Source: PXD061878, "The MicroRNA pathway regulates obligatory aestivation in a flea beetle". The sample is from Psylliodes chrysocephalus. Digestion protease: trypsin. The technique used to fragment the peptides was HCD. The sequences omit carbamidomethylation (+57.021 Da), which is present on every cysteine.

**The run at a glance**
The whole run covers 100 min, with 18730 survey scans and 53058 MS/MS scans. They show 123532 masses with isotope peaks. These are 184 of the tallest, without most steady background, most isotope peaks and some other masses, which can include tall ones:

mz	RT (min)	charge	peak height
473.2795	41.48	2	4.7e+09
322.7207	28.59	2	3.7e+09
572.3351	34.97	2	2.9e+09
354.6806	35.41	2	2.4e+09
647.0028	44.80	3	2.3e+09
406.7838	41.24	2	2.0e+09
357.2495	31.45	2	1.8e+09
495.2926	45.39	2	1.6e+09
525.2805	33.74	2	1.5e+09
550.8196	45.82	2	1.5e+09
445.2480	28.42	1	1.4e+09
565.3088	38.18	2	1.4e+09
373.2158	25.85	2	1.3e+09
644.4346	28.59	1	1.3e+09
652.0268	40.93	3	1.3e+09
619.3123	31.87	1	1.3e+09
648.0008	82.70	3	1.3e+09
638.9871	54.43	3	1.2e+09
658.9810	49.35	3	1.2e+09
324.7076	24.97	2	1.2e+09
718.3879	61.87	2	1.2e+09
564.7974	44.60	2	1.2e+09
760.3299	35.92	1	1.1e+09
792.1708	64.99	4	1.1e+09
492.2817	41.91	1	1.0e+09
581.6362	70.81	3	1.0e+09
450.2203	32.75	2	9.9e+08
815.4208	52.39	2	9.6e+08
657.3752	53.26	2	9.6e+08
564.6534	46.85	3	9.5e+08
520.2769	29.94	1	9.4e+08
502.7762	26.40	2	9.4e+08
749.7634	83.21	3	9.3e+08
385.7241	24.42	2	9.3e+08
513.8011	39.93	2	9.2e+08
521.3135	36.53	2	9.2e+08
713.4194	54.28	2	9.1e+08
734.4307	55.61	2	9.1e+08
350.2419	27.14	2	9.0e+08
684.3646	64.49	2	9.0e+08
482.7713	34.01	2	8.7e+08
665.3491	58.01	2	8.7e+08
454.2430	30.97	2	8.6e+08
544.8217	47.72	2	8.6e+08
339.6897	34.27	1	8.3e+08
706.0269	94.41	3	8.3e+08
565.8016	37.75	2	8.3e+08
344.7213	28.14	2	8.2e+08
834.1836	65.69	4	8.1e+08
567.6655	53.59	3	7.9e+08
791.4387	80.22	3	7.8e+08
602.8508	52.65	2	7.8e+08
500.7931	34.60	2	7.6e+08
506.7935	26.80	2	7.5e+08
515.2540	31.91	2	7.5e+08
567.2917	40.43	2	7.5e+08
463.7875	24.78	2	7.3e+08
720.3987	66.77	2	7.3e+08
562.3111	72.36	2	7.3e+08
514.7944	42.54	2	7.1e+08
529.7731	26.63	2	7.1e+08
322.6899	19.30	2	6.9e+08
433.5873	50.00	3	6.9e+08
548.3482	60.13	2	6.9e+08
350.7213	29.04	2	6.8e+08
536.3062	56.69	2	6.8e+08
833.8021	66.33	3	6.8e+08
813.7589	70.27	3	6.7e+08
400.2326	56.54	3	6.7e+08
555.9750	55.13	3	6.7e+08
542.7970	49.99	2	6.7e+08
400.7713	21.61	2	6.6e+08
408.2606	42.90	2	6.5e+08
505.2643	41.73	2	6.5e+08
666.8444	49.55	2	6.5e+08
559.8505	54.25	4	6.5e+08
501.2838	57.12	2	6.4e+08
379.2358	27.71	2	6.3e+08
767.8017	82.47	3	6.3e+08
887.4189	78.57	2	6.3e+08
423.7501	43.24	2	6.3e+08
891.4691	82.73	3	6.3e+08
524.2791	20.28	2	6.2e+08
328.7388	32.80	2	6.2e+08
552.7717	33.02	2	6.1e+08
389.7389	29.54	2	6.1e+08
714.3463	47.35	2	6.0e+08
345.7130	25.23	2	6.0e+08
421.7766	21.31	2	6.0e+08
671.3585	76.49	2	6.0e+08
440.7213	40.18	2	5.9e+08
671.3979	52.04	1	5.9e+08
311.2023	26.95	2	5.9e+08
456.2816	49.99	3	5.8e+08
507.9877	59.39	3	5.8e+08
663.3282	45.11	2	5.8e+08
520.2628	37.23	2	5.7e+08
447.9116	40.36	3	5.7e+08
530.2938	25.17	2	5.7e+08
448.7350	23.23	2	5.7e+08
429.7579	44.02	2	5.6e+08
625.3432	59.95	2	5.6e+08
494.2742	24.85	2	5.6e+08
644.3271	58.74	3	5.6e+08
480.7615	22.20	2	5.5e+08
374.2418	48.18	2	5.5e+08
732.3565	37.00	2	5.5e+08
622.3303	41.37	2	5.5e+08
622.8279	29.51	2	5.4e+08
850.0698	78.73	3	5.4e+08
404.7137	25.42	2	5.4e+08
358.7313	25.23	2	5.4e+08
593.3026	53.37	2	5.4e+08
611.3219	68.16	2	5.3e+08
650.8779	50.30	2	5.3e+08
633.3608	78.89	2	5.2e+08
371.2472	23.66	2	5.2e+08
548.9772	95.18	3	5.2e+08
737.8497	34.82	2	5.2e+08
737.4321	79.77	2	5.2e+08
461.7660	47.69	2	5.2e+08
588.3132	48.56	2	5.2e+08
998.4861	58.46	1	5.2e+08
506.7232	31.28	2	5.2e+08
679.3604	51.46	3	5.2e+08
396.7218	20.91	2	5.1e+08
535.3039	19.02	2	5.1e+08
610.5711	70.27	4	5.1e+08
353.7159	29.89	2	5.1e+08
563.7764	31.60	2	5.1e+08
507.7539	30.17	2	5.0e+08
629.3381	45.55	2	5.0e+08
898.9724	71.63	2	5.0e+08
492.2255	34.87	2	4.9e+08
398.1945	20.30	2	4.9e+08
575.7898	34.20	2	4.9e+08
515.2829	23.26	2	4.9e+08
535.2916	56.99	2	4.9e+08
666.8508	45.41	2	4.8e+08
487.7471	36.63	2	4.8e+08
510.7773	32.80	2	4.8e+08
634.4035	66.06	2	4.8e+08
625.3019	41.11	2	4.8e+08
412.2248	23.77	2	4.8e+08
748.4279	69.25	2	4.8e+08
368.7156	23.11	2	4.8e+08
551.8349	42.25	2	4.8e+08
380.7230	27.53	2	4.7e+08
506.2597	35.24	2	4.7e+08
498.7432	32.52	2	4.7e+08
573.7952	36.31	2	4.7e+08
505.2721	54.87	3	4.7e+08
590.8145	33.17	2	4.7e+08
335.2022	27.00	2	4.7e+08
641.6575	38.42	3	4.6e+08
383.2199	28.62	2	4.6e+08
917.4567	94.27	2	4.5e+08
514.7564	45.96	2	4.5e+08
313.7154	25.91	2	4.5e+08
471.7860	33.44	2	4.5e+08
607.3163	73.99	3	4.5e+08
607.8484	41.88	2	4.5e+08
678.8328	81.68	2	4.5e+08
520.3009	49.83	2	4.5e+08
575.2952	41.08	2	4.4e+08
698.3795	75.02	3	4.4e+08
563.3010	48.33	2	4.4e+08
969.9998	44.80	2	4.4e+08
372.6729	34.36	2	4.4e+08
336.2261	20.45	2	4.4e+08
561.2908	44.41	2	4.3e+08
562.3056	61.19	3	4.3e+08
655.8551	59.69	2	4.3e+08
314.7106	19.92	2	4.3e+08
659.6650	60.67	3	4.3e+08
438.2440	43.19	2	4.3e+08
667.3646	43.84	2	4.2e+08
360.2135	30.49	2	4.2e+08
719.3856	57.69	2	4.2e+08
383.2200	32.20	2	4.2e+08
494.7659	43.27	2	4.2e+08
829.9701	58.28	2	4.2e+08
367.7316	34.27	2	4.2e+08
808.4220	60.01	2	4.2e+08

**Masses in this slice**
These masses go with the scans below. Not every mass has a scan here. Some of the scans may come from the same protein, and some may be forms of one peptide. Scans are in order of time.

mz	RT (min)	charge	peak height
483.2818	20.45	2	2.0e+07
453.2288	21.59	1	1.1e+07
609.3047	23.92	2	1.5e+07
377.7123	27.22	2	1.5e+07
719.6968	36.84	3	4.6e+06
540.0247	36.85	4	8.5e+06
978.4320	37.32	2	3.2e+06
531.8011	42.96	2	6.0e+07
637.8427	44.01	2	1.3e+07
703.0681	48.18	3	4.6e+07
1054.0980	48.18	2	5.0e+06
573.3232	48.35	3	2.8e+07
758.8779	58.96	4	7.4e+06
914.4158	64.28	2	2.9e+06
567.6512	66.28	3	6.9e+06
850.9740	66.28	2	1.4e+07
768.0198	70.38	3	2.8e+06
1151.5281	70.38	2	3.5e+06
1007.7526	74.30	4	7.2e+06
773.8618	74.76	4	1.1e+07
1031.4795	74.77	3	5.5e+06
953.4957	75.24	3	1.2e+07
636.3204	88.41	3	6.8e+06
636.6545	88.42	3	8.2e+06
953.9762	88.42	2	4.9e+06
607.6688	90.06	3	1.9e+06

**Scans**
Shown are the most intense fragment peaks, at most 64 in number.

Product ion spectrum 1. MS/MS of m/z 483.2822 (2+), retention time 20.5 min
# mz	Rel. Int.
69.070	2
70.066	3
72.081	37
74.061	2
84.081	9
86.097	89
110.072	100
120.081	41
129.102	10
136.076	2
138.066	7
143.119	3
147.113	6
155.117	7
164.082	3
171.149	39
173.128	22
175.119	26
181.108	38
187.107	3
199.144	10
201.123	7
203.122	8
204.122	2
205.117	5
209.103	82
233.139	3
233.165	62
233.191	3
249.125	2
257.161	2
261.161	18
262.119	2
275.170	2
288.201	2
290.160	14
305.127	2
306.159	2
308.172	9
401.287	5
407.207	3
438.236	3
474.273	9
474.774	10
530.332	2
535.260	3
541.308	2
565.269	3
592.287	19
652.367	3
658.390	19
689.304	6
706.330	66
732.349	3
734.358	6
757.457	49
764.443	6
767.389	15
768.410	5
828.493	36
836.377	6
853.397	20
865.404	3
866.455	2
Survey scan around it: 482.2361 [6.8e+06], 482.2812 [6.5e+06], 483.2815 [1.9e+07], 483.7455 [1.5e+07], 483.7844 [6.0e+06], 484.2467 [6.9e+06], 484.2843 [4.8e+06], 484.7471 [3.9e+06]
Peak labels: imm V 72.081, imm L/I 86.097, imm H 110.072, y1 175.119, a2 181.108, b2 209.103, y2 288.201, b3-H2O 290.160, b3 308.172, y3 401.287, precursor-H2O(2+) 474.273, precursor-H2O(2+) iso1 474.774, y4 530.332, b5 565.269, y5 658.390, y6 757.457, y7 828.493
First choice: HAVQELLR (99%)
Source protein: Acetyl-CoA carboxylase (PSYICH_LOCUS350, A0A9P0CJ11)

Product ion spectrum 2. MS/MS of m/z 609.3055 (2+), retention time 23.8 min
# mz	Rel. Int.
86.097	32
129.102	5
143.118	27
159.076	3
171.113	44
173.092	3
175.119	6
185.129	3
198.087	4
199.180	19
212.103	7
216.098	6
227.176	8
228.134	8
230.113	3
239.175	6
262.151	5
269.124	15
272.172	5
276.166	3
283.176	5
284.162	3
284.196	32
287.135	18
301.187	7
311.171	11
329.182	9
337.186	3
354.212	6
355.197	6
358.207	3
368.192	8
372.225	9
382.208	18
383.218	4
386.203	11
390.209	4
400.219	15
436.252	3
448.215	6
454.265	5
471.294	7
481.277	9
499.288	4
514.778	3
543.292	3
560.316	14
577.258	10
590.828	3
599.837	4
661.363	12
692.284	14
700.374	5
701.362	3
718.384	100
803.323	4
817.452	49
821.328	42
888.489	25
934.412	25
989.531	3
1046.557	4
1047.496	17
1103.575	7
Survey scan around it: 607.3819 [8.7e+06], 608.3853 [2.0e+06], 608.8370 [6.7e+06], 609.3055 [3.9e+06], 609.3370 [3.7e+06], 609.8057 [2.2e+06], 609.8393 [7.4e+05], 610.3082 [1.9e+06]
Peak labels: imm L/I 86.097, a2 143.118, b2 171.113, y1 175.119, y2 262.151, b3 284.196, y4 448.215, y5 577.258, y6 692.284, y7-H2O 803.323, y7 821.328, y8 934.412, y9 1047.496
First choice: AVLIEDEGESR (99%)
Source protein: Acetyl-CoA carboxylase (PSYICH_LOCUS350, A0A9P0CJ11)

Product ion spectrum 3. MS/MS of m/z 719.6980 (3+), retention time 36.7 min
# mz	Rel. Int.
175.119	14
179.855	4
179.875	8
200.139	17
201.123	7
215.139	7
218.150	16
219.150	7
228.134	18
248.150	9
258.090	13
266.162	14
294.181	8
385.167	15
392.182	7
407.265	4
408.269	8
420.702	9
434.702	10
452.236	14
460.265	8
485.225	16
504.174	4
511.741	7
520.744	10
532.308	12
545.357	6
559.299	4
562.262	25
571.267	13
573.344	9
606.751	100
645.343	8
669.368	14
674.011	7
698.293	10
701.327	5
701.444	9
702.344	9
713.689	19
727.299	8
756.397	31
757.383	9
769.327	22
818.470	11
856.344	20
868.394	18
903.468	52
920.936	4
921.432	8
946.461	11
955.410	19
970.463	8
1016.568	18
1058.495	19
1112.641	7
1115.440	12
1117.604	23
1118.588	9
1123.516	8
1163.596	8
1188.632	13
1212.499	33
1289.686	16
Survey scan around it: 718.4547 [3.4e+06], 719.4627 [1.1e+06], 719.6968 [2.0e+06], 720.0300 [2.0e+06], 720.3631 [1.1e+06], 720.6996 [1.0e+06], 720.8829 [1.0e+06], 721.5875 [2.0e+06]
Peak labels: y2-H2O 200.139, y2-NH3 201.123, int TI 215.139, y2 218.150, int QV 228.134, b2-H2O 248.150, b2 266.162, b7(2+) 385.167, b8(2+) 434.702, y8(2+) 452.236, b9(2+) 485.225, b10-H2O(2+) 511.741, b10(2+) 520.744, y5 532.308, y10(2+) 559.299, b11-H2O(2+) 562.262, b11(2+) 571.267, y12(2+) 645.343, y6 669.368, y19(3+) 674.011, b6 698.293, precursor-H2O(3+) 713.689, y7 756.397, b7 769.327, b8 868.394, y8 903.468, b17(2+) 920.936, b17(2+) iso1 921.432, y18(2+) 946.461, b18(2+) 970.463, y10 1117.604, b11-H2O 1123.516, y11 1188.632, y12 1289.686
First choice: HKDDMAAVTATIFSHSQVAK (99%)
Source protein: Acetyl-CoA carboxylase (PSYICH_LOCUS350, A0A9P0CJ11)

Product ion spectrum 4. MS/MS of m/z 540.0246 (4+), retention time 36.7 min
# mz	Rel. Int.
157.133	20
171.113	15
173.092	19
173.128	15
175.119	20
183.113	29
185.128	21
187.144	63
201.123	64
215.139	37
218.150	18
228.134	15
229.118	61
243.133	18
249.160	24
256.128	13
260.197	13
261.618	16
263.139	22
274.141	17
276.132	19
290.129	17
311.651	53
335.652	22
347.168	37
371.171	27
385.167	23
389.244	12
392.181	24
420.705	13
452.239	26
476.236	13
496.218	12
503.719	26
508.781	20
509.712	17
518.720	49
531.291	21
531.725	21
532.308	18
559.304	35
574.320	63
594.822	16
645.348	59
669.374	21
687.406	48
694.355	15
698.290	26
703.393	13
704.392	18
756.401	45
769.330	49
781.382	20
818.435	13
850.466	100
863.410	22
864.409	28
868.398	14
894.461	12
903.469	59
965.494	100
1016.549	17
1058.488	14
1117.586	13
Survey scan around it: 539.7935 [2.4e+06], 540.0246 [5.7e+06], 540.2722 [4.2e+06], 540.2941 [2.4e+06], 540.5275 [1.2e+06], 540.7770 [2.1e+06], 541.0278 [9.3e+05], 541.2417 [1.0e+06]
Same neutral mass as scan 3, in a different charge state and at about the same time. The peaks in common include scan 3's y2, y5, y6, y7, y8, y8(2+), y10(2+) and y12(2+).
Peak labels: y2-NH3 201.123, y2 218.150, int TAT-H2O 256.128, int TAT 274.141, b7(2+) 385.167, y8(2+) 452.239, b4 496.218, y9(2+) 508.781, y5 532.308, y10(2+) 559.304, y11(2+) 594.822, y12(2+) 645.348, y6 669.374, b6 698.290, y7 756.401, b7 769.330, b8 868.398, y8 903.469, y9 1016.549
First choice: HKDDMAAVTATIFSHSQVAK (99%)
Source protein: Acetyl-CoA carboxylase (PSYICH_LOCUS350, A0A9P0CJ11)

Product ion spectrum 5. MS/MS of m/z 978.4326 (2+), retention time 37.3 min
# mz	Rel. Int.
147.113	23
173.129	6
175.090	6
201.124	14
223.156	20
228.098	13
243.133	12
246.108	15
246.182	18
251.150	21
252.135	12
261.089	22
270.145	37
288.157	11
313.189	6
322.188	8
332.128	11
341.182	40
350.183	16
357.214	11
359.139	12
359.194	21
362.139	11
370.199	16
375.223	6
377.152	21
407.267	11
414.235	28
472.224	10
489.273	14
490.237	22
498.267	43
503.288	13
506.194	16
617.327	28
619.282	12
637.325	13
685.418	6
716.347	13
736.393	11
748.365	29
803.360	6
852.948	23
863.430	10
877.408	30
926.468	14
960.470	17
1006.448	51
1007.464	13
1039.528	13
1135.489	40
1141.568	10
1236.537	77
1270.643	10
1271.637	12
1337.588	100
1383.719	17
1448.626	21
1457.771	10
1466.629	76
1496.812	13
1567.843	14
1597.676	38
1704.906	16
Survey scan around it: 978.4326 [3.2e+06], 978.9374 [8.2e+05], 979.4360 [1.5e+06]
Peak labels: y1 147.113, a2 173.129, b2 201.124, int SSA-H2O 228.098, int SSA 246.108, y2 246.182, int ME 261.089, b3-H2O 270.145, b3 288.157, int AME 332.128, b4-H2O 341.182, y3-H2O 357.214, b4 359.194, int MET 362.139, y3 375.223, int SSAM 377.152, b5-H2O 472.224, b5 490.237, y4 503.288, y5 617.327, b6 619.282, y6 748.365, b8-H2O 803.360, y7 877.408, y8 1006.448, y9 1135.489, y10 1236.537, y11 1337.588, y12-H2O 1448.626, y12 1466.629, y13 1597.676
First choice: LSSAMETTEEEMNQEVK (99%)
Source protein: Acetyl-CoA carboxylase (PSYICH_LOCUS350, A0A9P0CJ11)

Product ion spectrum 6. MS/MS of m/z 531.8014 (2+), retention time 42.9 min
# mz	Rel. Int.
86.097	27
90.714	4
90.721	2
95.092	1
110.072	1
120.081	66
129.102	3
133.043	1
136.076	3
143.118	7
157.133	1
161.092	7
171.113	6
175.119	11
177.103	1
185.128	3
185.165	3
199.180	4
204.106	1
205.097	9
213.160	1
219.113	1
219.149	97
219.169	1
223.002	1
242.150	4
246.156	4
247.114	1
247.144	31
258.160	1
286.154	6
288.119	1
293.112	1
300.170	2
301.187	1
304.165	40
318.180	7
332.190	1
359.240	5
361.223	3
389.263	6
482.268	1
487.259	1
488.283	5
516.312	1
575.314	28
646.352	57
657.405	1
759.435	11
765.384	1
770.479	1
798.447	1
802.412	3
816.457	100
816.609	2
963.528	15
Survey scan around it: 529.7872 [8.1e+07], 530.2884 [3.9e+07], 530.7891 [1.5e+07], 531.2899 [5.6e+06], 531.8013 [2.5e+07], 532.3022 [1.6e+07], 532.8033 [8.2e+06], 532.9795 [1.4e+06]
Peak labels: imm L/I 86.097, imm F 120.081, int GL-CO 143.118, int LA-CO 157.133, int GL 171.113, y1 175.119, int FG-CO 177.103, int LA 185.128, int FG 205.097, a2 219.149, int GLA 242.150, y2 246.156, b2 247.144, b3-H2O 286.154, int ASE 288.119, b3 304.165, int FGL 318.180, y3 359.240, y9(2+) 482.268, b5 488.283, b6 575.314, y6 646.352, y7 759.435, y8-H2O 798.447, y8 816.457, y9 963.528
First choice: VFGLASEIAR (99%)
Source protein: Acetyl-CoA carboxylase (PSYICH_LOCUS350, A0A9P0CJ11)

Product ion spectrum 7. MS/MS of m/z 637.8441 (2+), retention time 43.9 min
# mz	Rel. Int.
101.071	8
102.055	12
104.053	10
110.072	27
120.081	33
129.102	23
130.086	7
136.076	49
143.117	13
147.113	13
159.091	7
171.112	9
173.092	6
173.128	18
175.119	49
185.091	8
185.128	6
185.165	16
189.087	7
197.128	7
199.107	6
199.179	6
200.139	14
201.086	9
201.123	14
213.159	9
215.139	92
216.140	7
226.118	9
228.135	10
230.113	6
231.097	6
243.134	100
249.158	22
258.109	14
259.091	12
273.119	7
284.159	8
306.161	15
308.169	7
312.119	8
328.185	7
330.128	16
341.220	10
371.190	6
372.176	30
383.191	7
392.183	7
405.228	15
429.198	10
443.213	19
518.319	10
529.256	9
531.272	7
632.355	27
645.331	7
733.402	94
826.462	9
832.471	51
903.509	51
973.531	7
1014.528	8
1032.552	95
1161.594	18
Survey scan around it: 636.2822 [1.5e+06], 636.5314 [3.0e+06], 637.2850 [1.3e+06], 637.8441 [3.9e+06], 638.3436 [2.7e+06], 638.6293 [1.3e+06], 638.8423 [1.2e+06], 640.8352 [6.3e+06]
Peak labels: imm E 102.055, imm M 104.053, int AV-CO 143.117, int AV 171.112, int EA-CO 173.092, int VT-CO 173.128, y1 175.119, int LV-CO 185.165, int NL-CO 200.139, int EA 201.086, int VT 201.123, int LV 213.159, a2 215.139, a2 iso1 216.140, int NL 228.135, int EE-CO 231.097, b2 243.134, int EE 259.091, y2 306.161, y5-NH3(2+) 308.169, int EEA-H2O 312.119, int EEA 330.128, b3 372.176, y3 405.228, int EEAV 429.198, b4 443.213, y5 632.355, y6 733.402, y7 832.471, y8 903.509, y9 1032.552, y10 1161.594
First choice: IEEAVTNLVMR (99%)
Source protein: Acetyl-CoA carboxylase (PSYICH_LOCUS350, A0A9P0CJ11)

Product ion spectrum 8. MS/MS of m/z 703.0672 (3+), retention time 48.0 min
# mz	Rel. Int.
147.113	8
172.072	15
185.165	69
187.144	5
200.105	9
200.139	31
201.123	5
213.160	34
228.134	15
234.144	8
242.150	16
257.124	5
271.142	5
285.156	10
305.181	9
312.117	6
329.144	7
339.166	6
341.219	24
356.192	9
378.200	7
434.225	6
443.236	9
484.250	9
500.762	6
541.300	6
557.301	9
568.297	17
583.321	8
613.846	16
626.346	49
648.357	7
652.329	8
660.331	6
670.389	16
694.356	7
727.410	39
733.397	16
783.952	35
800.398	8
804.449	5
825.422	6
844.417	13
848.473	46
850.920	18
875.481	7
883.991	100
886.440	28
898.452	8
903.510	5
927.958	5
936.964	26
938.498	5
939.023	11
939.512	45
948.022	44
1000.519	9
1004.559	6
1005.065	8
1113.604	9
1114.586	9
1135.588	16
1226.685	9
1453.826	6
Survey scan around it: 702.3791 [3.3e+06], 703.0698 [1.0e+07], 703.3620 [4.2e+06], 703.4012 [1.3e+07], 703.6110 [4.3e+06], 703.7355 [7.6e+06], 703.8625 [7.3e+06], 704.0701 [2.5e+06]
Peak labels: y1 147.113, a2 185.165, int QA 200.105, int IN-CO 200.139, b2 213.160, int IN 228.134, y2 234.144, int LQ 242.150, int QAE 329.144, b3 341.219, y4 378.200, y10(2+) 500.762, b5 541.300, y11(2+) 557.301, y12(2+) 613.846, y7 660.331, y13(2+) 670.389, y14(2+) 727.410, y15(2+) 783.952, y9 844.417, y16(2+) 848.473, y17-NH3(2+) 875.481, y17(2+) 883.991, y18-H2O(2+) 939.023, y18-NH3(2+) 939.512, y18(2+) 948.022, y10 1000.519, y19(2+) 1004.559, y19(2+) iso1 1005.065, y11 1113.604, y12 1226.685
First choice: VLQAEINLIIRPSPNAGSSK (99%)
Source protein: Acetyl-CoA carboxylase (PSYICH_LOCUS350, A0A9P0CJ11)

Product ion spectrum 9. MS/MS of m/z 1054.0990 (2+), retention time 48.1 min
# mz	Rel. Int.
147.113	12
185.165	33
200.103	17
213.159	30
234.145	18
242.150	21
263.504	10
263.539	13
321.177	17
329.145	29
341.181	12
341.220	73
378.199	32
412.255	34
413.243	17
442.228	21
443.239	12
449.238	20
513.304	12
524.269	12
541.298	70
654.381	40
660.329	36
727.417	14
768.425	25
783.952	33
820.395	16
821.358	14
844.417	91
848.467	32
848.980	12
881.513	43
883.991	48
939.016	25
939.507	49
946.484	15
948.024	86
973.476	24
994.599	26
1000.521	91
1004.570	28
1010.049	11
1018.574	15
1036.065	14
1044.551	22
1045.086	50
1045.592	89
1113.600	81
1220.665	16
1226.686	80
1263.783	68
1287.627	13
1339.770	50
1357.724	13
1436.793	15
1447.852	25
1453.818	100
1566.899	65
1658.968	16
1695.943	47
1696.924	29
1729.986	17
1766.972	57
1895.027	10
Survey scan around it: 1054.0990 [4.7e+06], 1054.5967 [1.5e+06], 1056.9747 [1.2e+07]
The same neutral mass as scan 8, at another charge and at about the same time. The peaks in common include that scan's y11, y12, y14(2+), y15(2+), y16(2+), y17(2+), y18(2+) and y19(2+).
Peak labels: y1 147.113, a2 185.165, int QA 200.103, b2 213.159, y2 234.145, int LQ 242.150, y3 321.177, int QAE 329.145, b3 341.220, y4 378.199, b4 412.255, int LQAE 442.228, y5 449.238, a5 513.304, b5-NH3 524.269, b5 541.298, b6 654.381, y7 660.329, y14(2+) 727.417, b7 768.425, y15(2+) 783.952, y9 844.417, y16(2+) 848.467, b8 881.513, y17(2+) 883.991, y18-H2O(2+) 939.016, y18-NH3(2+) 939.507, y18(2+) 948.024, b9 994.599, y10 1000.521, y19(2+) 1004.570, precursor-H2O(2+) 1045.086, precursor-NH3(2+) 1045.592, y11 1113.600, y12 1226.686, b11 1263.783, y13 1339.770, y14-NH3 1436.793, b13 1447.852, y14 1453.818, y15 1566.899, b15 1658.968, y16 1695.943, b16 1729.986, y17 1766.972, y18 1895.027
First choice: VLQAEINLIIRPSPNAGSSK (99%)
Source protein: Acetyl-CoA carboxylase (PSYICH_LOCUS350, A0A9P0CJ11)

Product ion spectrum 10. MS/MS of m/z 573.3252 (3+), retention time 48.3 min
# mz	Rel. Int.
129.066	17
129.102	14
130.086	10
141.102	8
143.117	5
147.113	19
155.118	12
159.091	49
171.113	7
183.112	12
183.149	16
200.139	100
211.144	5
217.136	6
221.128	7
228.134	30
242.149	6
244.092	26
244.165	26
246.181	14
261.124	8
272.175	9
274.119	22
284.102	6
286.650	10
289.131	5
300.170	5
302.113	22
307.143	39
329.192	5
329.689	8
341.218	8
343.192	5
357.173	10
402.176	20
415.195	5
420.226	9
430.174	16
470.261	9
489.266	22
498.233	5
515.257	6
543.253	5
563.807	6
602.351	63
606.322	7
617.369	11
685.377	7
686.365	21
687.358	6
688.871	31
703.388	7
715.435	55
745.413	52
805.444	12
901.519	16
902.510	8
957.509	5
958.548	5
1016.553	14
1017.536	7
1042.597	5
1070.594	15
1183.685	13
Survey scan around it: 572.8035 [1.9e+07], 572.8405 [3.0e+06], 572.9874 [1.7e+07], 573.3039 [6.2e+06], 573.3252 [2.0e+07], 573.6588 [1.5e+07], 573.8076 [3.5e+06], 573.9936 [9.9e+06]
Peak labels: y1-H2O 129.102, y1-NH3 130.086, y1 147.113, y2 244.165, b6-H2O(2+) 286.650, b7-H2O(2+) 343.192, y5 617.369, b7-H2O 685.377, b7-NH3 686.365, b7 703.388, y7 805.444
First choice: QGPLHGLPISTPYIPK (90%) or NILGGTVFREPILCK picked at isotope +1 (5%)
Source protein: Acetyl-CoA carboxylase (PSYICH_LOCUS350, A0A9P0CJ11)
Probably co-isolated: GADWIINEVK, 2+, precursor 572.80. Ions: b2 129.066, b3 244.092, y2 246.181, b4 430.174, y4 489.266, b5 543.253, y5 602.351, y6 715.435, y7 901.519

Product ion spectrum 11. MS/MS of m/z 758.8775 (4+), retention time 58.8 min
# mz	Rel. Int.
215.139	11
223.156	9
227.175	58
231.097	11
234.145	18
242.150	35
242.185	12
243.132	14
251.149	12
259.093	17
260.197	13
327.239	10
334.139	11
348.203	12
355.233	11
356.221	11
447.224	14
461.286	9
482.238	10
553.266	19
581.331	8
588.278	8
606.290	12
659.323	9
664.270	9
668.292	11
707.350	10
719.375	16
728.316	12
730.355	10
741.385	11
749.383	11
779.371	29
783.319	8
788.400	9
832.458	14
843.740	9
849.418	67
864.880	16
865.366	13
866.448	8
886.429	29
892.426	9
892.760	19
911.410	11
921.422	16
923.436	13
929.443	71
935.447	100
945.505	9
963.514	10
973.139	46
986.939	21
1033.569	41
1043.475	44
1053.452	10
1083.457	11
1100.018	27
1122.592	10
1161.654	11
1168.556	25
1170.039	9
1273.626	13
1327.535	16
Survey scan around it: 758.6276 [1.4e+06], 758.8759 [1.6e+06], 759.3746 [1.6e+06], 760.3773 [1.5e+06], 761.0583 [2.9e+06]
Peak labels: int IE-CO 215.139, int IH-CO 223.156, b2 227.175, int EE-CO 231.097, y2 234.145, int IK 242.185, int IE 243.132, int IH 251.149, int EE 259.093, int PIH 348.203, b3 356.221, int PIHI 461.286, y5 553.266, y12(2+) 664.270, y6 668.292, y13(2+) 728.316, y20(3+) 779.371, y7 783.319, b20(3+) 788.400, b7 832.458, y22(3+) 849.418, y15(2+) 864.880, y23(3+) 892.426, y23(3+) iso1 892.760, y8 911.410, y16(2+) 921.422, y24(3+) 935.447, y25(3+) 973.139, y17(2+) 986.939, y18(2+) 1043.475, y10 1083.457, y19(2+) 1100.018, y20(2+) 1168.556, y22(2+) 1273.626, y12 1327.535
First choice: IIEEPIHILMICIKDEGDKDDSTMSK picked at isotope +2 (99%)
Source protein: Acetyl-CoA carboxylase (PSYICH_LOCUS350, A0A9P0CJ11)

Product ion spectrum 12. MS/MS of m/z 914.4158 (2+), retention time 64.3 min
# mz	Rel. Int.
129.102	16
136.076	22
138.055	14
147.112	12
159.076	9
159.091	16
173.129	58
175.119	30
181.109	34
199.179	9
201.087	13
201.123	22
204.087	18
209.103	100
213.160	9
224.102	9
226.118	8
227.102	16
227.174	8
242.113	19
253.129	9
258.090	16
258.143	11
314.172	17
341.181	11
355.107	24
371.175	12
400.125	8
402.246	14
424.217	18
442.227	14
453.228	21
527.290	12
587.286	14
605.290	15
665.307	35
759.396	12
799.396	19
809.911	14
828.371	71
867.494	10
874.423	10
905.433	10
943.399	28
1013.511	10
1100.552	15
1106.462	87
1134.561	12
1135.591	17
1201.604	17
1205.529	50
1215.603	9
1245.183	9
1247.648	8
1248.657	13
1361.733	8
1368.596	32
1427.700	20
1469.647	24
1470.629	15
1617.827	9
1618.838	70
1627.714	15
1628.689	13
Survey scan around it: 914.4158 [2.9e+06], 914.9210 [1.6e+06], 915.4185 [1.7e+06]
Peak labels: imm Y 136.076, int GT 159.076, a2 173.129, y1 175.119, b2 201.123, b3 258.143, b4-H2O 341.181, b5-H2O 442.227, y3 453.228, b6-H2O 605.290, y5 665.307, y6 828.371, y7 943.399, y8 1106.462, y9 1205.529, y10 1368.596, y11 1469.647, y13 1627.714
First choice: SIGTTYVYDYPDMFR (99%)
Source protein: Acetyl-CoA carboxylase (PSYICH_LOCUS350, A0A9P0CJ11)

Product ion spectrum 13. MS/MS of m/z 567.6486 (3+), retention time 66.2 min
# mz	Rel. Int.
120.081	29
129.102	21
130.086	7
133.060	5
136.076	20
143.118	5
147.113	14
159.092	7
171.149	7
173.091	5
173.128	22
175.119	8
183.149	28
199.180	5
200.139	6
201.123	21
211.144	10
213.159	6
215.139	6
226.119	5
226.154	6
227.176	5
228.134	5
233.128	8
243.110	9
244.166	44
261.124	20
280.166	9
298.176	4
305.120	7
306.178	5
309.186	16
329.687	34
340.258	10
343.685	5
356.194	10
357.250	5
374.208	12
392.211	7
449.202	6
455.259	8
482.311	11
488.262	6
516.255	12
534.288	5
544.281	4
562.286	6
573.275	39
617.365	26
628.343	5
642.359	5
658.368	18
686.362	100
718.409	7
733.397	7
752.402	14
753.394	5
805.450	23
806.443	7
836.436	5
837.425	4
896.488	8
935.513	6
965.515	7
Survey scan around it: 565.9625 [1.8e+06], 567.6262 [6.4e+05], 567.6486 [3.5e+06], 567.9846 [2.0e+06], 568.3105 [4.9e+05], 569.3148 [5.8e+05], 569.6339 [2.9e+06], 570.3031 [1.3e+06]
Against scan 10, the neutral mass is about 17.03 Da lighter. Shared peaks include that scan's y1, y2, y5 and y7. Moved by the same mass: scan 10's b7 to 686.362.
Peak labels: y1-H2O 129.102, y1-NH3 130.086, imm Y 136.076, y1 147.113, int IS-CO 173.128, int PL-CO 183.149, int IS 201.123, int PL 211.144, y2-H2O 226.154, int PY-CO 233.128, y2 244.166, int PY 261.124, int PIS-H2O 280.166, int PIS 298.176, y5(2+) 309.186, b7(2+) 343.685, y3 357.250, int PYI 374.208, b8(2+) 392.211, int STPY 449.202, a5 488.262, b5 516.255, b6 573.275, y5 617.365, a7 658.368, b7 686.362, y6 718.409, y7 805.450, b10-H2O 965.515
First choice: (pyro)-QGPLHGLPISTPYIPK (99%)
Source protein: Acetyl-CoA carboxylase (PSYICH_LOCUS350, A0A9P0CJ11)

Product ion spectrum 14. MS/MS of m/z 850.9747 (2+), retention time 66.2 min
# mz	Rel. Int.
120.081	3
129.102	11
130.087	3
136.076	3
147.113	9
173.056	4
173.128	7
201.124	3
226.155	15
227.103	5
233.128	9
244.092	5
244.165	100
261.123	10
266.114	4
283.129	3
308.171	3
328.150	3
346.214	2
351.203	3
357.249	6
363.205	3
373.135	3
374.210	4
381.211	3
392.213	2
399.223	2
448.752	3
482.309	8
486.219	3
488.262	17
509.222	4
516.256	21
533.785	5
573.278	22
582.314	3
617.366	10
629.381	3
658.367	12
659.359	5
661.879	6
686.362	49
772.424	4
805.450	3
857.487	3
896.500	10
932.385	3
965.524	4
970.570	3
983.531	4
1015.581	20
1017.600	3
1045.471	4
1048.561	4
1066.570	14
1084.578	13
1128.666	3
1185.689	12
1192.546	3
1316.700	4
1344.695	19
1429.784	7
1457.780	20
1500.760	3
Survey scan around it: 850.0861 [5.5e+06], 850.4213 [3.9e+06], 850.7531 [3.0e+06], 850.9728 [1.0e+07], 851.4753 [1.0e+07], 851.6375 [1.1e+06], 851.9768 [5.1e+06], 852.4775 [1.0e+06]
The same neutral mass as scan 13, at another charge and at about the same time. Shared peaks include scan 13's b6, b7, b8(2+), y1, y2, y3, y5 and y7.
Peak labels: y1-H2O 129.102, y1-NH3 130.087, imm Y 136.076, y1 147.113, y2-H2O 226.155, int PY-CO 233.128, y2 244.165, int PY 261.123, b3 266.114, int LHG 308.171, y3 357.249, int PYI 374.210, b8(2+) 392.213, int PIST 399.223, b9(2+) 448.752, a5 488.262, b5 516.256, b11-H2O(2+) 533.785, b6 573.278, b12-H2O(2+) 582.314, y5 617.366, a7 658.367, y12(2+) 661.879, b7 686.362, y7 805.450, b9 896.500, b10-H2O 965.524, b10 983.531, y9 1015.581, b11-H2O 1066.570, b11 1084.578, y10 1128.666, y11 1185.689, a13 1316.700, b13 1344.695, a14 1429.784, b14 1457.780
First choice: (pyro)-QGPLHGLPISTPYIPK (99%)
Source protein: Acetyl-CoA carboxylase (PSYICH_LOCUS350, A0A9P0CJ11)
Probably co-isolated: TVGENTEIDIFPPLR, 2+, precursor 850.95. Ions: b2 201.124, y4 482.309, y5 629.381, y7 857.487, y8 970.570, y13 1500.760

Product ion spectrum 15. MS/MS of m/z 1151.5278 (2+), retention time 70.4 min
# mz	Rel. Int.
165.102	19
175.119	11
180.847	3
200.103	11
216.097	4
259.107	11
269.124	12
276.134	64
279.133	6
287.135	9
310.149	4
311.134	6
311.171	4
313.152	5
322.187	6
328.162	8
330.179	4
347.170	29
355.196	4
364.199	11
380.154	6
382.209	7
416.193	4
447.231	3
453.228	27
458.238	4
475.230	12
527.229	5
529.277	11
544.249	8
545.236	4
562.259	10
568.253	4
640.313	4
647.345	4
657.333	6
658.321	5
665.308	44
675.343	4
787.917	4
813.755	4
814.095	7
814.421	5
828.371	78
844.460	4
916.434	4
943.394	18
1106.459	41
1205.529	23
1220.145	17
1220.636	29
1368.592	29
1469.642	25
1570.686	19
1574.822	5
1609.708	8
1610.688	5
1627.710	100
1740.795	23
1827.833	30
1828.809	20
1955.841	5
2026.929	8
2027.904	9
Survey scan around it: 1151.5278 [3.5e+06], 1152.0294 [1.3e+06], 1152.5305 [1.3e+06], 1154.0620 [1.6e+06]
Relative to scan 12, the neutral mass is about 474.22 Da heavier. Recurring here: that scan's y5, y6, y7, y8, y9, y10, y11 and y13. Shifted by that mass: scan 12's b2 to 675.343 (b6 here).
Peak labels: y1 175.119, int QA 200.103, int QS 216.097, b2-NH3 259.107, int AQS-H2O 269.124, b2 276.134, int AQS 287.135, y2 322.187, int QAQ 328.162, b3 347.170, y3 453.228, b4 475.230, b5-H2O 544.249, b5-NH3 545.236, b5 562.259, y4 568.253, b6-H2O 657.333, b6-NH3 658.321, y5 665.308, b6 675.343, y6 828.371, y7 943.394, y8 1106.459, y9 1205.529, y10 1368.592, y11 1469.642, y12 1570.686, y13-H2O 1609.708, y13-NH3 1610.688, y13 1627.710, y14 1740.795, y15 1827.833, y17 2026.929
First choice: FQAQSIGTTYVYDYPDMFR (99%)
Source protein: Acetyl-CoA carboxylase (PSYICH_LOCUS350, A0A9P0CJ11)

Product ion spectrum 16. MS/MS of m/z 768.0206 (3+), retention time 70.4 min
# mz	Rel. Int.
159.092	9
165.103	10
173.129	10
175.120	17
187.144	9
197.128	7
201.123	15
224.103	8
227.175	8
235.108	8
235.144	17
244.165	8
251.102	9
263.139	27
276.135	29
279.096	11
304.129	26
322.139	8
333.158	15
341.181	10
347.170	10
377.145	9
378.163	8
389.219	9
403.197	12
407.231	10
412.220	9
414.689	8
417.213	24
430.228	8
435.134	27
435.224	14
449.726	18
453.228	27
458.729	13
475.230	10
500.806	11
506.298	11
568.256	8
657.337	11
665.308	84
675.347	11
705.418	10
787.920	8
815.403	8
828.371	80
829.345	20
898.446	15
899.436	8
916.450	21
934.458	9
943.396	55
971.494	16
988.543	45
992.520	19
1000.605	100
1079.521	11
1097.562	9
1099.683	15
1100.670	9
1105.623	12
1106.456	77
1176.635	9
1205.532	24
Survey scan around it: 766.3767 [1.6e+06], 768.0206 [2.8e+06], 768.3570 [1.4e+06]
Same neutral mass as scan 15, in a different charge state and at about the same time. Shared peaks include scan 15's y1, y3, y4, y5, y6, y7, y8 and y9.
Peak labels: int SI-CO 173.129, y1 175.120, int SI 201.123, int YV-CO 235.144, int YD-CO 251.102, int YV 263.139, b2 276.135, int YD 279.096, y5(2+) 333.158, b3 347.170, int VYD 378.163, y6(2+) 414.689, y3 453.228, b4 475.230, y4 568.256, b6-H2O 657.337, y5 665.308, b6 675.347, b8-H2O 815.403, y6 828.371, b9-H2O 916.450, b9 934.458, y7 943.396, b10-H2O 1079.521, y8 1106.456, y9 1205.532
First choice: FQAQSIGTTYVYDYPDMFR (99%)
Source protein: Acetyl-CoA carboxylase (PSYICH_LOCUS350, A0A9P0CJ11)

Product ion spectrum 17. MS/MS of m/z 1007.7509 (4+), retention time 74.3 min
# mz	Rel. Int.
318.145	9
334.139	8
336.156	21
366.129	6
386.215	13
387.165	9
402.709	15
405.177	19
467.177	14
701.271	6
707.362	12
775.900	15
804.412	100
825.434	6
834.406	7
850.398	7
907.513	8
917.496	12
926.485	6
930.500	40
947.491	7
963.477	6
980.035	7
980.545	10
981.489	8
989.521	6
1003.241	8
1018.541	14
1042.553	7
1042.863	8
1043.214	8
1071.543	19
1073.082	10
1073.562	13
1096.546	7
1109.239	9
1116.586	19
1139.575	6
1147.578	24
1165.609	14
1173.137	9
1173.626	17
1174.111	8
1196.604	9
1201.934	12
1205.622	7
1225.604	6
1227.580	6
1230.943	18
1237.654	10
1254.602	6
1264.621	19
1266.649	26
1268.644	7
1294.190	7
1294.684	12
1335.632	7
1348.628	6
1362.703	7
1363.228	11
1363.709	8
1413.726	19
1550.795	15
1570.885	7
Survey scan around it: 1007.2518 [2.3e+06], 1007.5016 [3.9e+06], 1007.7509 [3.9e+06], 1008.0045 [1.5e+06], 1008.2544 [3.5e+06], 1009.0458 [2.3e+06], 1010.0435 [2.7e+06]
Peak labels: b3-H2O 318.145, b3 336.156, int SYD 366.129, y3 386.215, y7(2+) 402.709, b4-H2O 405.177, int TSYD 467.177, b6 701.271, y6 707.362, y13(2+) 775.900, y7 804.412, y14(2+) 825.434, y8 917.496, y16(2+) 930.500, y17(2+) 980.035, y17(2+) iso1 980.545, y9 1018.541, y27(3+) 1042.553, y28(3+) 1071.543, y19(2+) 1073.082, y29(3+) 1109.239, y20(2+) 1116.586, b30(3+) 1139.575, y30(3+) 1147.578, y10 1165.609, y21(2+) 1173.137, y31(3+) 1201.934, y32(3+) 1230.943, y22(2+) 1237.654, y33(3+) 1264.621, y11 1266.649, y23(2+) 1294.190, y23(2+) iso1 1294.684, y24(2+) 1362.703, y12 1413.726, y13 1550.795
First choice: AYTSYDISCLQHLELSGEVPLVHFTFTLPPSHPNR picked at isotope +2 (90%) or AYTSYDISCLQ(deam)HLELSGEVPLVHFTFTLPPSHPNR picked at isotope +1 (10%)
Source protein: Acetyl-CoA carboxylase (PSYICH_LOCUS350, A0A9P0CJ11)

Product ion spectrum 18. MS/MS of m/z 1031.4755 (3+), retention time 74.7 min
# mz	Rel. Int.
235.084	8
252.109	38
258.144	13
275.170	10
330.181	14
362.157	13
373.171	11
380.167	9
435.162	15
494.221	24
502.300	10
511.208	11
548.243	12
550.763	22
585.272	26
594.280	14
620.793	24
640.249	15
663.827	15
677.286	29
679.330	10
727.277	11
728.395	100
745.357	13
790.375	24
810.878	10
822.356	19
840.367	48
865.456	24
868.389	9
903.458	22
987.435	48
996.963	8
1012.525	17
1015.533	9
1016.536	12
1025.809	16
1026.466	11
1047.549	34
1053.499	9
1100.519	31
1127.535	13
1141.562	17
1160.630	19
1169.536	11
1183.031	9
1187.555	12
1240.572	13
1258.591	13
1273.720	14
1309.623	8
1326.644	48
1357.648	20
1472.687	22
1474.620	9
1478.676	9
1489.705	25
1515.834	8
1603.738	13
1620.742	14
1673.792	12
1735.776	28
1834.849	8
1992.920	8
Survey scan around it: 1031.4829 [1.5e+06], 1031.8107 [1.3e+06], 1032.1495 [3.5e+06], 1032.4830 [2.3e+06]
Peak labels: b2-NH3 235.084, b2 252.109, y2-NH3 258.144, y2 275.170, b3-H2O 362.157, int SAVD 373.171, b3 380.167, b8(2+) 494.221, y4 502.300, b4 511.208, b9(2+) 550.763, b10-H2O(2+) 585.272, b10(2+) 594.280, b11-H2O(2+) 620.793, b5 640.249, y11(2+) 663.827, b12(2+) 679.330, b6 727.277, y6 728.395, y12(2+) 745.357, y13(2+) 810.878, b7-H2O 822.356, b7 840.367, y7 865.456, y14(2+) 868.389, b8 987.435, y17(2+) 996.963, y8 1012.525, precursor-NH3(3+) 1025.809, y18(2+) 1053.499, b9 1100.519, y9 1141.562, b10-H2O 1169.536, b20(2+) 1183.031, b10 1187.555, b11-H2O 1240.572, b11 1258.591, y11-NH3 1309.623, y11 1326.644, b12 1357.648, b13 1472.687, y12 1489.705, b14 1603.738, y13 1620.742, y14 1735.776, y15 1834.849, y17 1992.920
First choice: HNQMESIFLSAVDMYGQEFHPENLQK (99%)
Source protein: Acetyl-CoA carboxylase (PSYICH_LOCUS350, A0A9P0CJ11)

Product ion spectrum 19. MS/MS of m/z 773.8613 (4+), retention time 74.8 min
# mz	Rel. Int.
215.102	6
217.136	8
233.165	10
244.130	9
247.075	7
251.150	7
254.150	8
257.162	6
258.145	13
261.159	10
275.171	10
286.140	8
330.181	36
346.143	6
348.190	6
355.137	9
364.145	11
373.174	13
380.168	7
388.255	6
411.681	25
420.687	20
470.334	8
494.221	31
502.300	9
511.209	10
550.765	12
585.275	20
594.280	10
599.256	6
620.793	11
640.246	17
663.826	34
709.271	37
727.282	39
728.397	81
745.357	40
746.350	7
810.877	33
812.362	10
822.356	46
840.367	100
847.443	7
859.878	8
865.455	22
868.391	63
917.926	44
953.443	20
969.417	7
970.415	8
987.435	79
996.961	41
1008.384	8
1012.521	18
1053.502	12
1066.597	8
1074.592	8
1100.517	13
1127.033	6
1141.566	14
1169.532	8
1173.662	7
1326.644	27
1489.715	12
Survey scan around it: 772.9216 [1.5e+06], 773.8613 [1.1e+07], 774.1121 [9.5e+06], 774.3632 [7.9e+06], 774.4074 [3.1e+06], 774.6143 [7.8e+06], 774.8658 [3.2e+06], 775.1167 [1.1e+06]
The same neutral mass as scan 18, at another charge and at about the same time. Shared peaks include that scan's y11, y11(2+), y12, y12(2+), y13(2+), y14(2+), y17(2+) and y18(2+).
Peak labels: int VD 215.102, int IF-CO 233.165, int DM 247.075, y2-H2O 257.162, y2-NH3 258.145, int IF 261.159, y2 275.171, int AVD 286.140, int SIF-H2O 330.181, int VDM 346.143, int SIF 348.190, b6-H2O(2+) 355.137, b6(2+) 364.145, int SAVD 373.174, b3 380.168, y3 388.255, b7-H2O(2+) 411.681, b7(2+) 420.687, b8(2+) 494.221, y4 502.300, b4 511.209, b9(2+) 550.765, b10-H2O(2+) 585.275, b10(2+) 594.280, b11-H2O(2+) 620.793, b5 640.246, y11(2+) 663.826, b6-H2O 709.271, b6 727.282, y6 728.397, y12(2+) 745.357, y13(2+) 810.877, b7-H2O 822.356, b7 840.367, y7-H2O 847.443, y14-NH3(2+) 859.878, y7 865.455, y14(2+) 868.391, y15(2+) 917.926, y16(2+) 953.443, b8-H2O 969.417, b8-NH3 970.415, b8 987.435, y17(2+) 996.961, y8 1012.521, y18(2+) 1053.502, b9 1100.517, y19(2+) 1127.033, y9 1141.566, b10-H2O 1169.532, y11 1326.644, y12 1489.715
First choice: HNQMESIFLSAVDMYGQEFHPENLQK (99%)
Source protein: Acetyl-CoA carboxylase (PSYICH_LOCUS350, A0A9P0CJ11)

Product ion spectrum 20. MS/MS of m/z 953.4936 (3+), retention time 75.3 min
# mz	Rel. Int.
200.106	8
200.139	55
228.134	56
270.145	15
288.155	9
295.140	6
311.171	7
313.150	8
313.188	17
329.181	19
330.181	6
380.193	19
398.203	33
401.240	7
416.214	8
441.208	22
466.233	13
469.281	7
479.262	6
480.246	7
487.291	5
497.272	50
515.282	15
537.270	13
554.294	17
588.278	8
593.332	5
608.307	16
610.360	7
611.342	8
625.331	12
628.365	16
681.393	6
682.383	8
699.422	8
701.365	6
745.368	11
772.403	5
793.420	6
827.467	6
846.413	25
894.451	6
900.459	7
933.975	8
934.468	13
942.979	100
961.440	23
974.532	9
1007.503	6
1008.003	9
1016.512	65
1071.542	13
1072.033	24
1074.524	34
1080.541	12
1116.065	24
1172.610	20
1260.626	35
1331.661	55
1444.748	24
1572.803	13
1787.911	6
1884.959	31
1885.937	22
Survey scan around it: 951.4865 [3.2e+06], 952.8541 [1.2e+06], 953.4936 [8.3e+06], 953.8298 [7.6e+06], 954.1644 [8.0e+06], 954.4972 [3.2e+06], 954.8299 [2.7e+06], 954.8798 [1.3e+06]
Peak labels: a2 200.139, b2 228.134, int TSV-H2O 270.145, int TSV 288.155, int PSQ-H2O 295.140, b3-H2O 311.171, int PSQ 313.150, int LAQ 313.188, b3 329.181, b4-H2O 398.203, int ITSV 401.240, b4 416.214, int PSQQ 441.208, y4 466.233, a5 487.291, b5-H2O 497.272, b5 515.282, y5 537.270, int PSQQI 554.294, y6 608.307, b6-H2O 610.360, b6-NH3 611.342, int PSQQIA 625.331, b6 628.365, b7-H2O 681.393, b7-NH3 682.383, y7 745.368, b8 827.467, y8 846.413, y17(2+) 894.451, y18-H2O(2+) 933.975, y18-NH3(2+) 934.468, y18(2+) 942.979, y9 961.440, b9 974.532, y19-H2O(2+) 1007.503, y19-NH3(2+) 1008.003, y19(2+) 1016.512, y20-H2O(2+) 1071.542, y20-NH3(2+) 1072.033, y10 1074.524, y20(2+) 1080.541, y21(2+) 1116.065, y22(2+) 1172.610, y12 1260.626, y13 1331.661, y14 1444.748, y15 1572.803, y18 1884.959
First choice: NITSVLAQFPSQQIASVIDTHAASMTK (99%)
Source protein: Acetyl-CoA carboxylase (PSYICH_LOCUS350, A0A9P0CJ11)

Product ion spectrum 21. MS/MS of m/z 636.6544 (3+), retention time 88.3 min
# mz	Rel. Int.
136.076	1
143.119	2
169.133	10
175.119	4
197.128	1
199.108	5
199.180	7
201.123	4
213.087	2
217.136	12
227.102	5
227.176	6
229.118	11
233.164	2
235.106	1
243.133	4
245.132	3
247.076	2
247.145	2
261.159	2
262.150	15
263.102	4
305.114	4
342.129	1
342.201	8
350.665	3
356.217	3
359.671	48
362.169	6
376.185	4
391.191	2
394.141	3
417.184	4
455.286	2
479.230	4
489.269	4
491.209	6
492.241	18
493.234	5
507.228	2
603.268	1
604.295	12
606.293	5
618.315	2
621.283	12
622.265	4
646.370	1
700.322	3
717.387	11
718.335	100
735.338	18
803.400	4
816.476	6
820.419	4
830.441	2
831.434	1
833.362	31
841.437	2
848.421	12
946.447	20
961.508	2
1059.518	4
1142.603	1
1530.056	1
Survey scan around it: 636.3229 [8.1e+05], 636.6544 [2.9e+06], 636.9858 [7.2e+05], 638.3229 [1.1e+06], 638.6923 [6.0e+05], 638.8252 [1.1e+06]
Peak labels: y1 175.119, int PE-CO 199.108, int LI-CO 199.180, int VE-CO 201.123, int DP 213.087, a2 217.136, int PE 227.102, int LI 227.176, int VE 229.118, int DF-CO 235.106, int EL 243.133, b2 245.132, int MD 247.076, int FV 247.145, y2 262.150, int DF 263.102, int DPE 342.129, int VEL 342.201, y6-H2O(2+) 350.665, int ELI 356.217, y6(2+) 359.671, int DFV 362.169, int FVE 376.185, y3 391.191, int MDF 394.141, y7(2+) 417.184, int VELI 455.286, a4 479.230, int FVEL 489.269, y4 492.241, b4 507.228, y5-H2O 603.268, b5 606.293, y5 621.283, y6-H2O 700.322, y6 718.335, b6 735.338, y7 833.362, b7 848.421, y8 946.447, b8 961.508
First choice: LMDFVELILDPETESR picked at isotope +1 (99%)
Source protein: Acetyl-CoA carboxylase (PSYICH_LOCUS350, A0A9P0CJ11)

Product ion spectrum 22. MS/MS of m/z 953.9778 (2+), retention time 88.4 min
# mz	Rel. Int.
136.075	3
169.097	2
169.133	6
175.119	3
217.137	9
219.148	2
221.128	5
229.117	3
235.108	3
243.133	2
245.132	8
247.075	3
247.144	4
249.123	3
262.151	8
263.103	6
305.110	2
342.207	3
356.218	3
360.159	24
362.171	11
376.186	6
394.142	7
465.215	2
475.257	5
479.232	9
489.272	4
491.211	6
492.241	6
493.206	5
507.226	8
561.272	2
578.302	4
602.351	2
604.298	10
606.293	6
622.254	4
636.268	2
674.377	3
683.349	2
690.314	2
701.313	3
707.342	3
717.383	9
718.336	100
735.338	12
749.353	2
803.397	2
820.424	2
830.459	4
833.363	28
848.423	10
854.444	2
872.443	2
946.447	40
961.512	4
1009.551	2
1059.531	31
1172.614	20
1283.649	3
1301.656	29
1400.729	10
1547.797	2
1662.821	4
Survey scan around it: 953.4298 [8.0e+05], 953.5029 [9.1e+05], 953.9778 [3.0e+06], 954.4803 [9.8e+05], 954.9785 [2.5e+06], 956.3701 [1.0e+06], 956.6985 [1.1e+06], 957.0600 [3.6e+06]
Peak labels: y1 175.119, a2 217.137, int FV-CO 219.148, int VE 229.117, int DF-CO 235.108, int EL 243.133, b2 245.132, int MD 247.075, int FV 247.144, y2 262.151, int DF 263.103, int ELI 356.218, b3 360.159, int DFV 362.171, int FVE 376.186, int MDF 394.142, y8-NH3(2+) 465.215, a4 479.232, int FVEL 489.272, int DFVE 491.211, y4 492.241, b4 507.226, y10-NH3(2+) 578.302, b5 606.293, y6-NH3 701.313, a6 707.342, y6 718.336, b6 735.338, a7 820.424, y7 833.363, b7 848.423, y8 946.447, b8 961.512, y9 1059.531, y10 1172.614, y11-H2O 1283.649, y11 1301.656, y12 1400.729, y13 1547.797, y14 1662.821
First choice: LMDFVELILDPETESR (99%)
Source protein: Acetyl-CoA carboxylase (PSYICH_LOCUS350, A0A9P0CJ11)

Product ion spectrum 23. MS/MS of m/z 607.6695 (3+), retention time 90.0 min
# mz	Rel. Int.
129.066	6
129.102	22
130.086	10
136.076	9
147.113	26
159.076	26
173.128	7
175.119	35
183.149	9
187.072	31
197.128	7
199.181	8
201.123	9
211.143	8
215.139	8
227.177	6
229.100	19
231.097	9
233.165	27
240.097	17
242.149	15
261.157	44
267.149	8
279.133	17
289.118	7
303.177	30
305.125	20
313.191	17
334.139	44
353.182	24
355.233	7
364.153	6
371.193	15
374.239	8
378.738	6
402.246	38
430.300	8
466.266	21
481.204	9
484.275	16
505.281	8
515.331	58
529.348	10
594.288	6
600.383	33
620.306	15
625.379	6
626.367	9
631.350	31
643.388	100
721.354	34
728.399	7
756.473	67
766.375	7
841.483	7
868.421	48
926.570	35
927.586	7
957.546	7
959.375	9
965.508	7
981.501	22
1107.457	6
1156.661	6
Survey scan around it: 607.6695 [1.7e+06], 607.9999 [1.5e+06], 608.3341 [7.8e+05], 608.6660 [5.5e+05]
Peak labels: a2 159.076, y1 175.119, b2 187.072, int II-CO 199.181, int II 227.177, int TE 231.097, int IQ 242.149, y2 303.177, b3 334.139, int IIQ 355.233, y6(2+) 378.738, y3 402.246, b4 481.204, y4 515.331, b5 594.288, y5-NH3 626.367, y5 643.388, y6 756.473, b7 766.375, y8 926.570, y10 1156.661
First choice: DAFFLATEGIIQLVQR (99%)
Source protein: Acetyl-CoA carboxylase (PSYICH_LOCUS350, A0A9P0CJ11)
Probably co-isolated: EQLLFPLIFTDMLNK, 3+, precursor 608.00. Ions: y1 147.113, y2 261.157, b3 371.193, y3 374.239, b4 484.275, y4 505.281, y5 620.306, y6 721.354, b6 728.399, b7 841.483, y7 868.421, y8 981.501

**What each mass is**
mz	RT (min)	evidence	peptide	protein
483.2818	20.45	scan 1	HAVQELLR	Acetyl-CoA carboxylase (A0A9P0CJ11)
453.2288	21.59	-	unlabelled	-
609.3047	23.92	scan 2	AVLIEDEGESR	Acetyl-CoA carboxylase (A0A9P0CJ11)
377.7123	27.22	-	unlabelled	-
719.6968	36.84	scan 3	HKDDMAAVTATIFSHSQVAK	Acetyl-CoA carboxylase (A0A9P0CJ11)
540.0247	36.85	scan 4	HKDDMAAVTATIFSHSQVAK	Acetyl-CoA carboxylase (A0A9P0CJ11)
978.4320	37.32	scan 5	LSSAMETTEEEMNQEVK	Acetyl-CoA carboxylase (A0A9P0CJ11)
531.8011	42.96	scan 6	VFGLASEIAR	Acetyl-CoA carboxylase (A0A9P0CJ11)
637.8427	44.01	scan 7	IEEAVTNLVMR	Acetyl-CoA carboxylase (A0A9P0CJ11)
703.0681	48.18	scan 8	VLQAEINLIIRPSPNAGSSK	Acetyl-CoA carboxylase (A0A9P0CJ11)
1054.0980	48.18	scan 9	VLQAEINLIIRPSPNAGSSK	Acetyl-CoA carboxylase (A0A9P0CJ11)
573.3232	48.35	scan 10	QGPLHGLPISTPYIPK	Acetyl-CoA carboxylase (A0A9P0CJ11)
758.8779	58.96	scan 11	IIEEPIHILMICIKDEGDKDDSTMSK picked at isotope +2	Acetyl-CoA carboxylase (A0A9P0CJ11)
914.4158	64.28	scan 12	SIGTTYVYDYPDMFR	Acetyl-CoA carboxylase (A0A9P0CJ11)
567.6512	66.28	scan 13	(pyro)-QGPLHGLPISTPYIPK	Acetyl-CoA carboxylase (A0A9P0CJ11)
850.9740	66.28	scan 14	(pyro)-QGPLHGLPISTPYIPK	Acetyl-CoA carboxylase (A0A9P0CJ11)
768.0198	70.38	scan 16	FQAQSIGTTYVYDYPDMFR	Acetyl-CoA carboxylase (A0A9P0CJ11)
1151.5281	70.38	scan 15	FQAQSIGTTYVYDYPDMFR	Acetyl-CoA carboxylase (A0A9P0CJ11)
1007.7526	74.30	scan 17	AYTSYDISCLQHLELSGEVPLVHFTFTLPPSHPNR picked at isotope +2	Acetyl-CoA carboxylase (A0A9P0CJ11)
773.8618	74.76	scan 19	HNQMESIFLSAVDMYGQEFHPENLQK	Acetyl-CoA carboxylase (A0A9P0CJ11)
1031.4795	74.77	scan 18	HNQMESIFLSAVDMYGQEFHPENLQK	Acetyl-CoA carboxylase (A0A9P0CJ11)
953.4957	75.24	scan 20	NITSVLAQFPSQQIASVIDTHAASMTK	Acetyl-CoA carboxylase (A0A9P0CJ11)
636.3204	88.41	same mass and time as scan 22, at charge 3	LMDFVELILDPETESR	Acetyl-CoA carboxylase (A0A9P0CJ11)
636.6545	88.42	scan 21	LMDFVELILDPETESR picked at isotope +1	Acetyl-CoA carboxylase (A0A9P0CJ11)
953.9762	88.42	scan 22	LMDFVELILDPETESR	Acetyl-CoA carboxylase (A0A9P0CJ11)
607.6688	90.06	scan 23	DAFFLATEGIIQLVQR	Acetyl-CoA carboxylase (A0A9P0CJ11)

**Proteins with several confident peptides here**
- Scans 1, 2, 3, 4, 5, 6, 7, 8, 9, 10, 11, 12, 13, 14, 15, 16, 17, 18, 19, 20, 21, 22 and 23: 16 peptides of Acetyl-CoA carboxylase (PSYICH_LOCUS350, A0A9P0CJ11). These scans cover residues 1001-1027, 1032-1047, 1058-1065, 1090-1109, 1170-1195, 1230-1264, 1268-1284, 1362-1387, 1555-1565, 1575-1594, 1632-1647, 1655-1673, 1698-1713, 1767-1776 and 1838-1848 of its 2444 residues.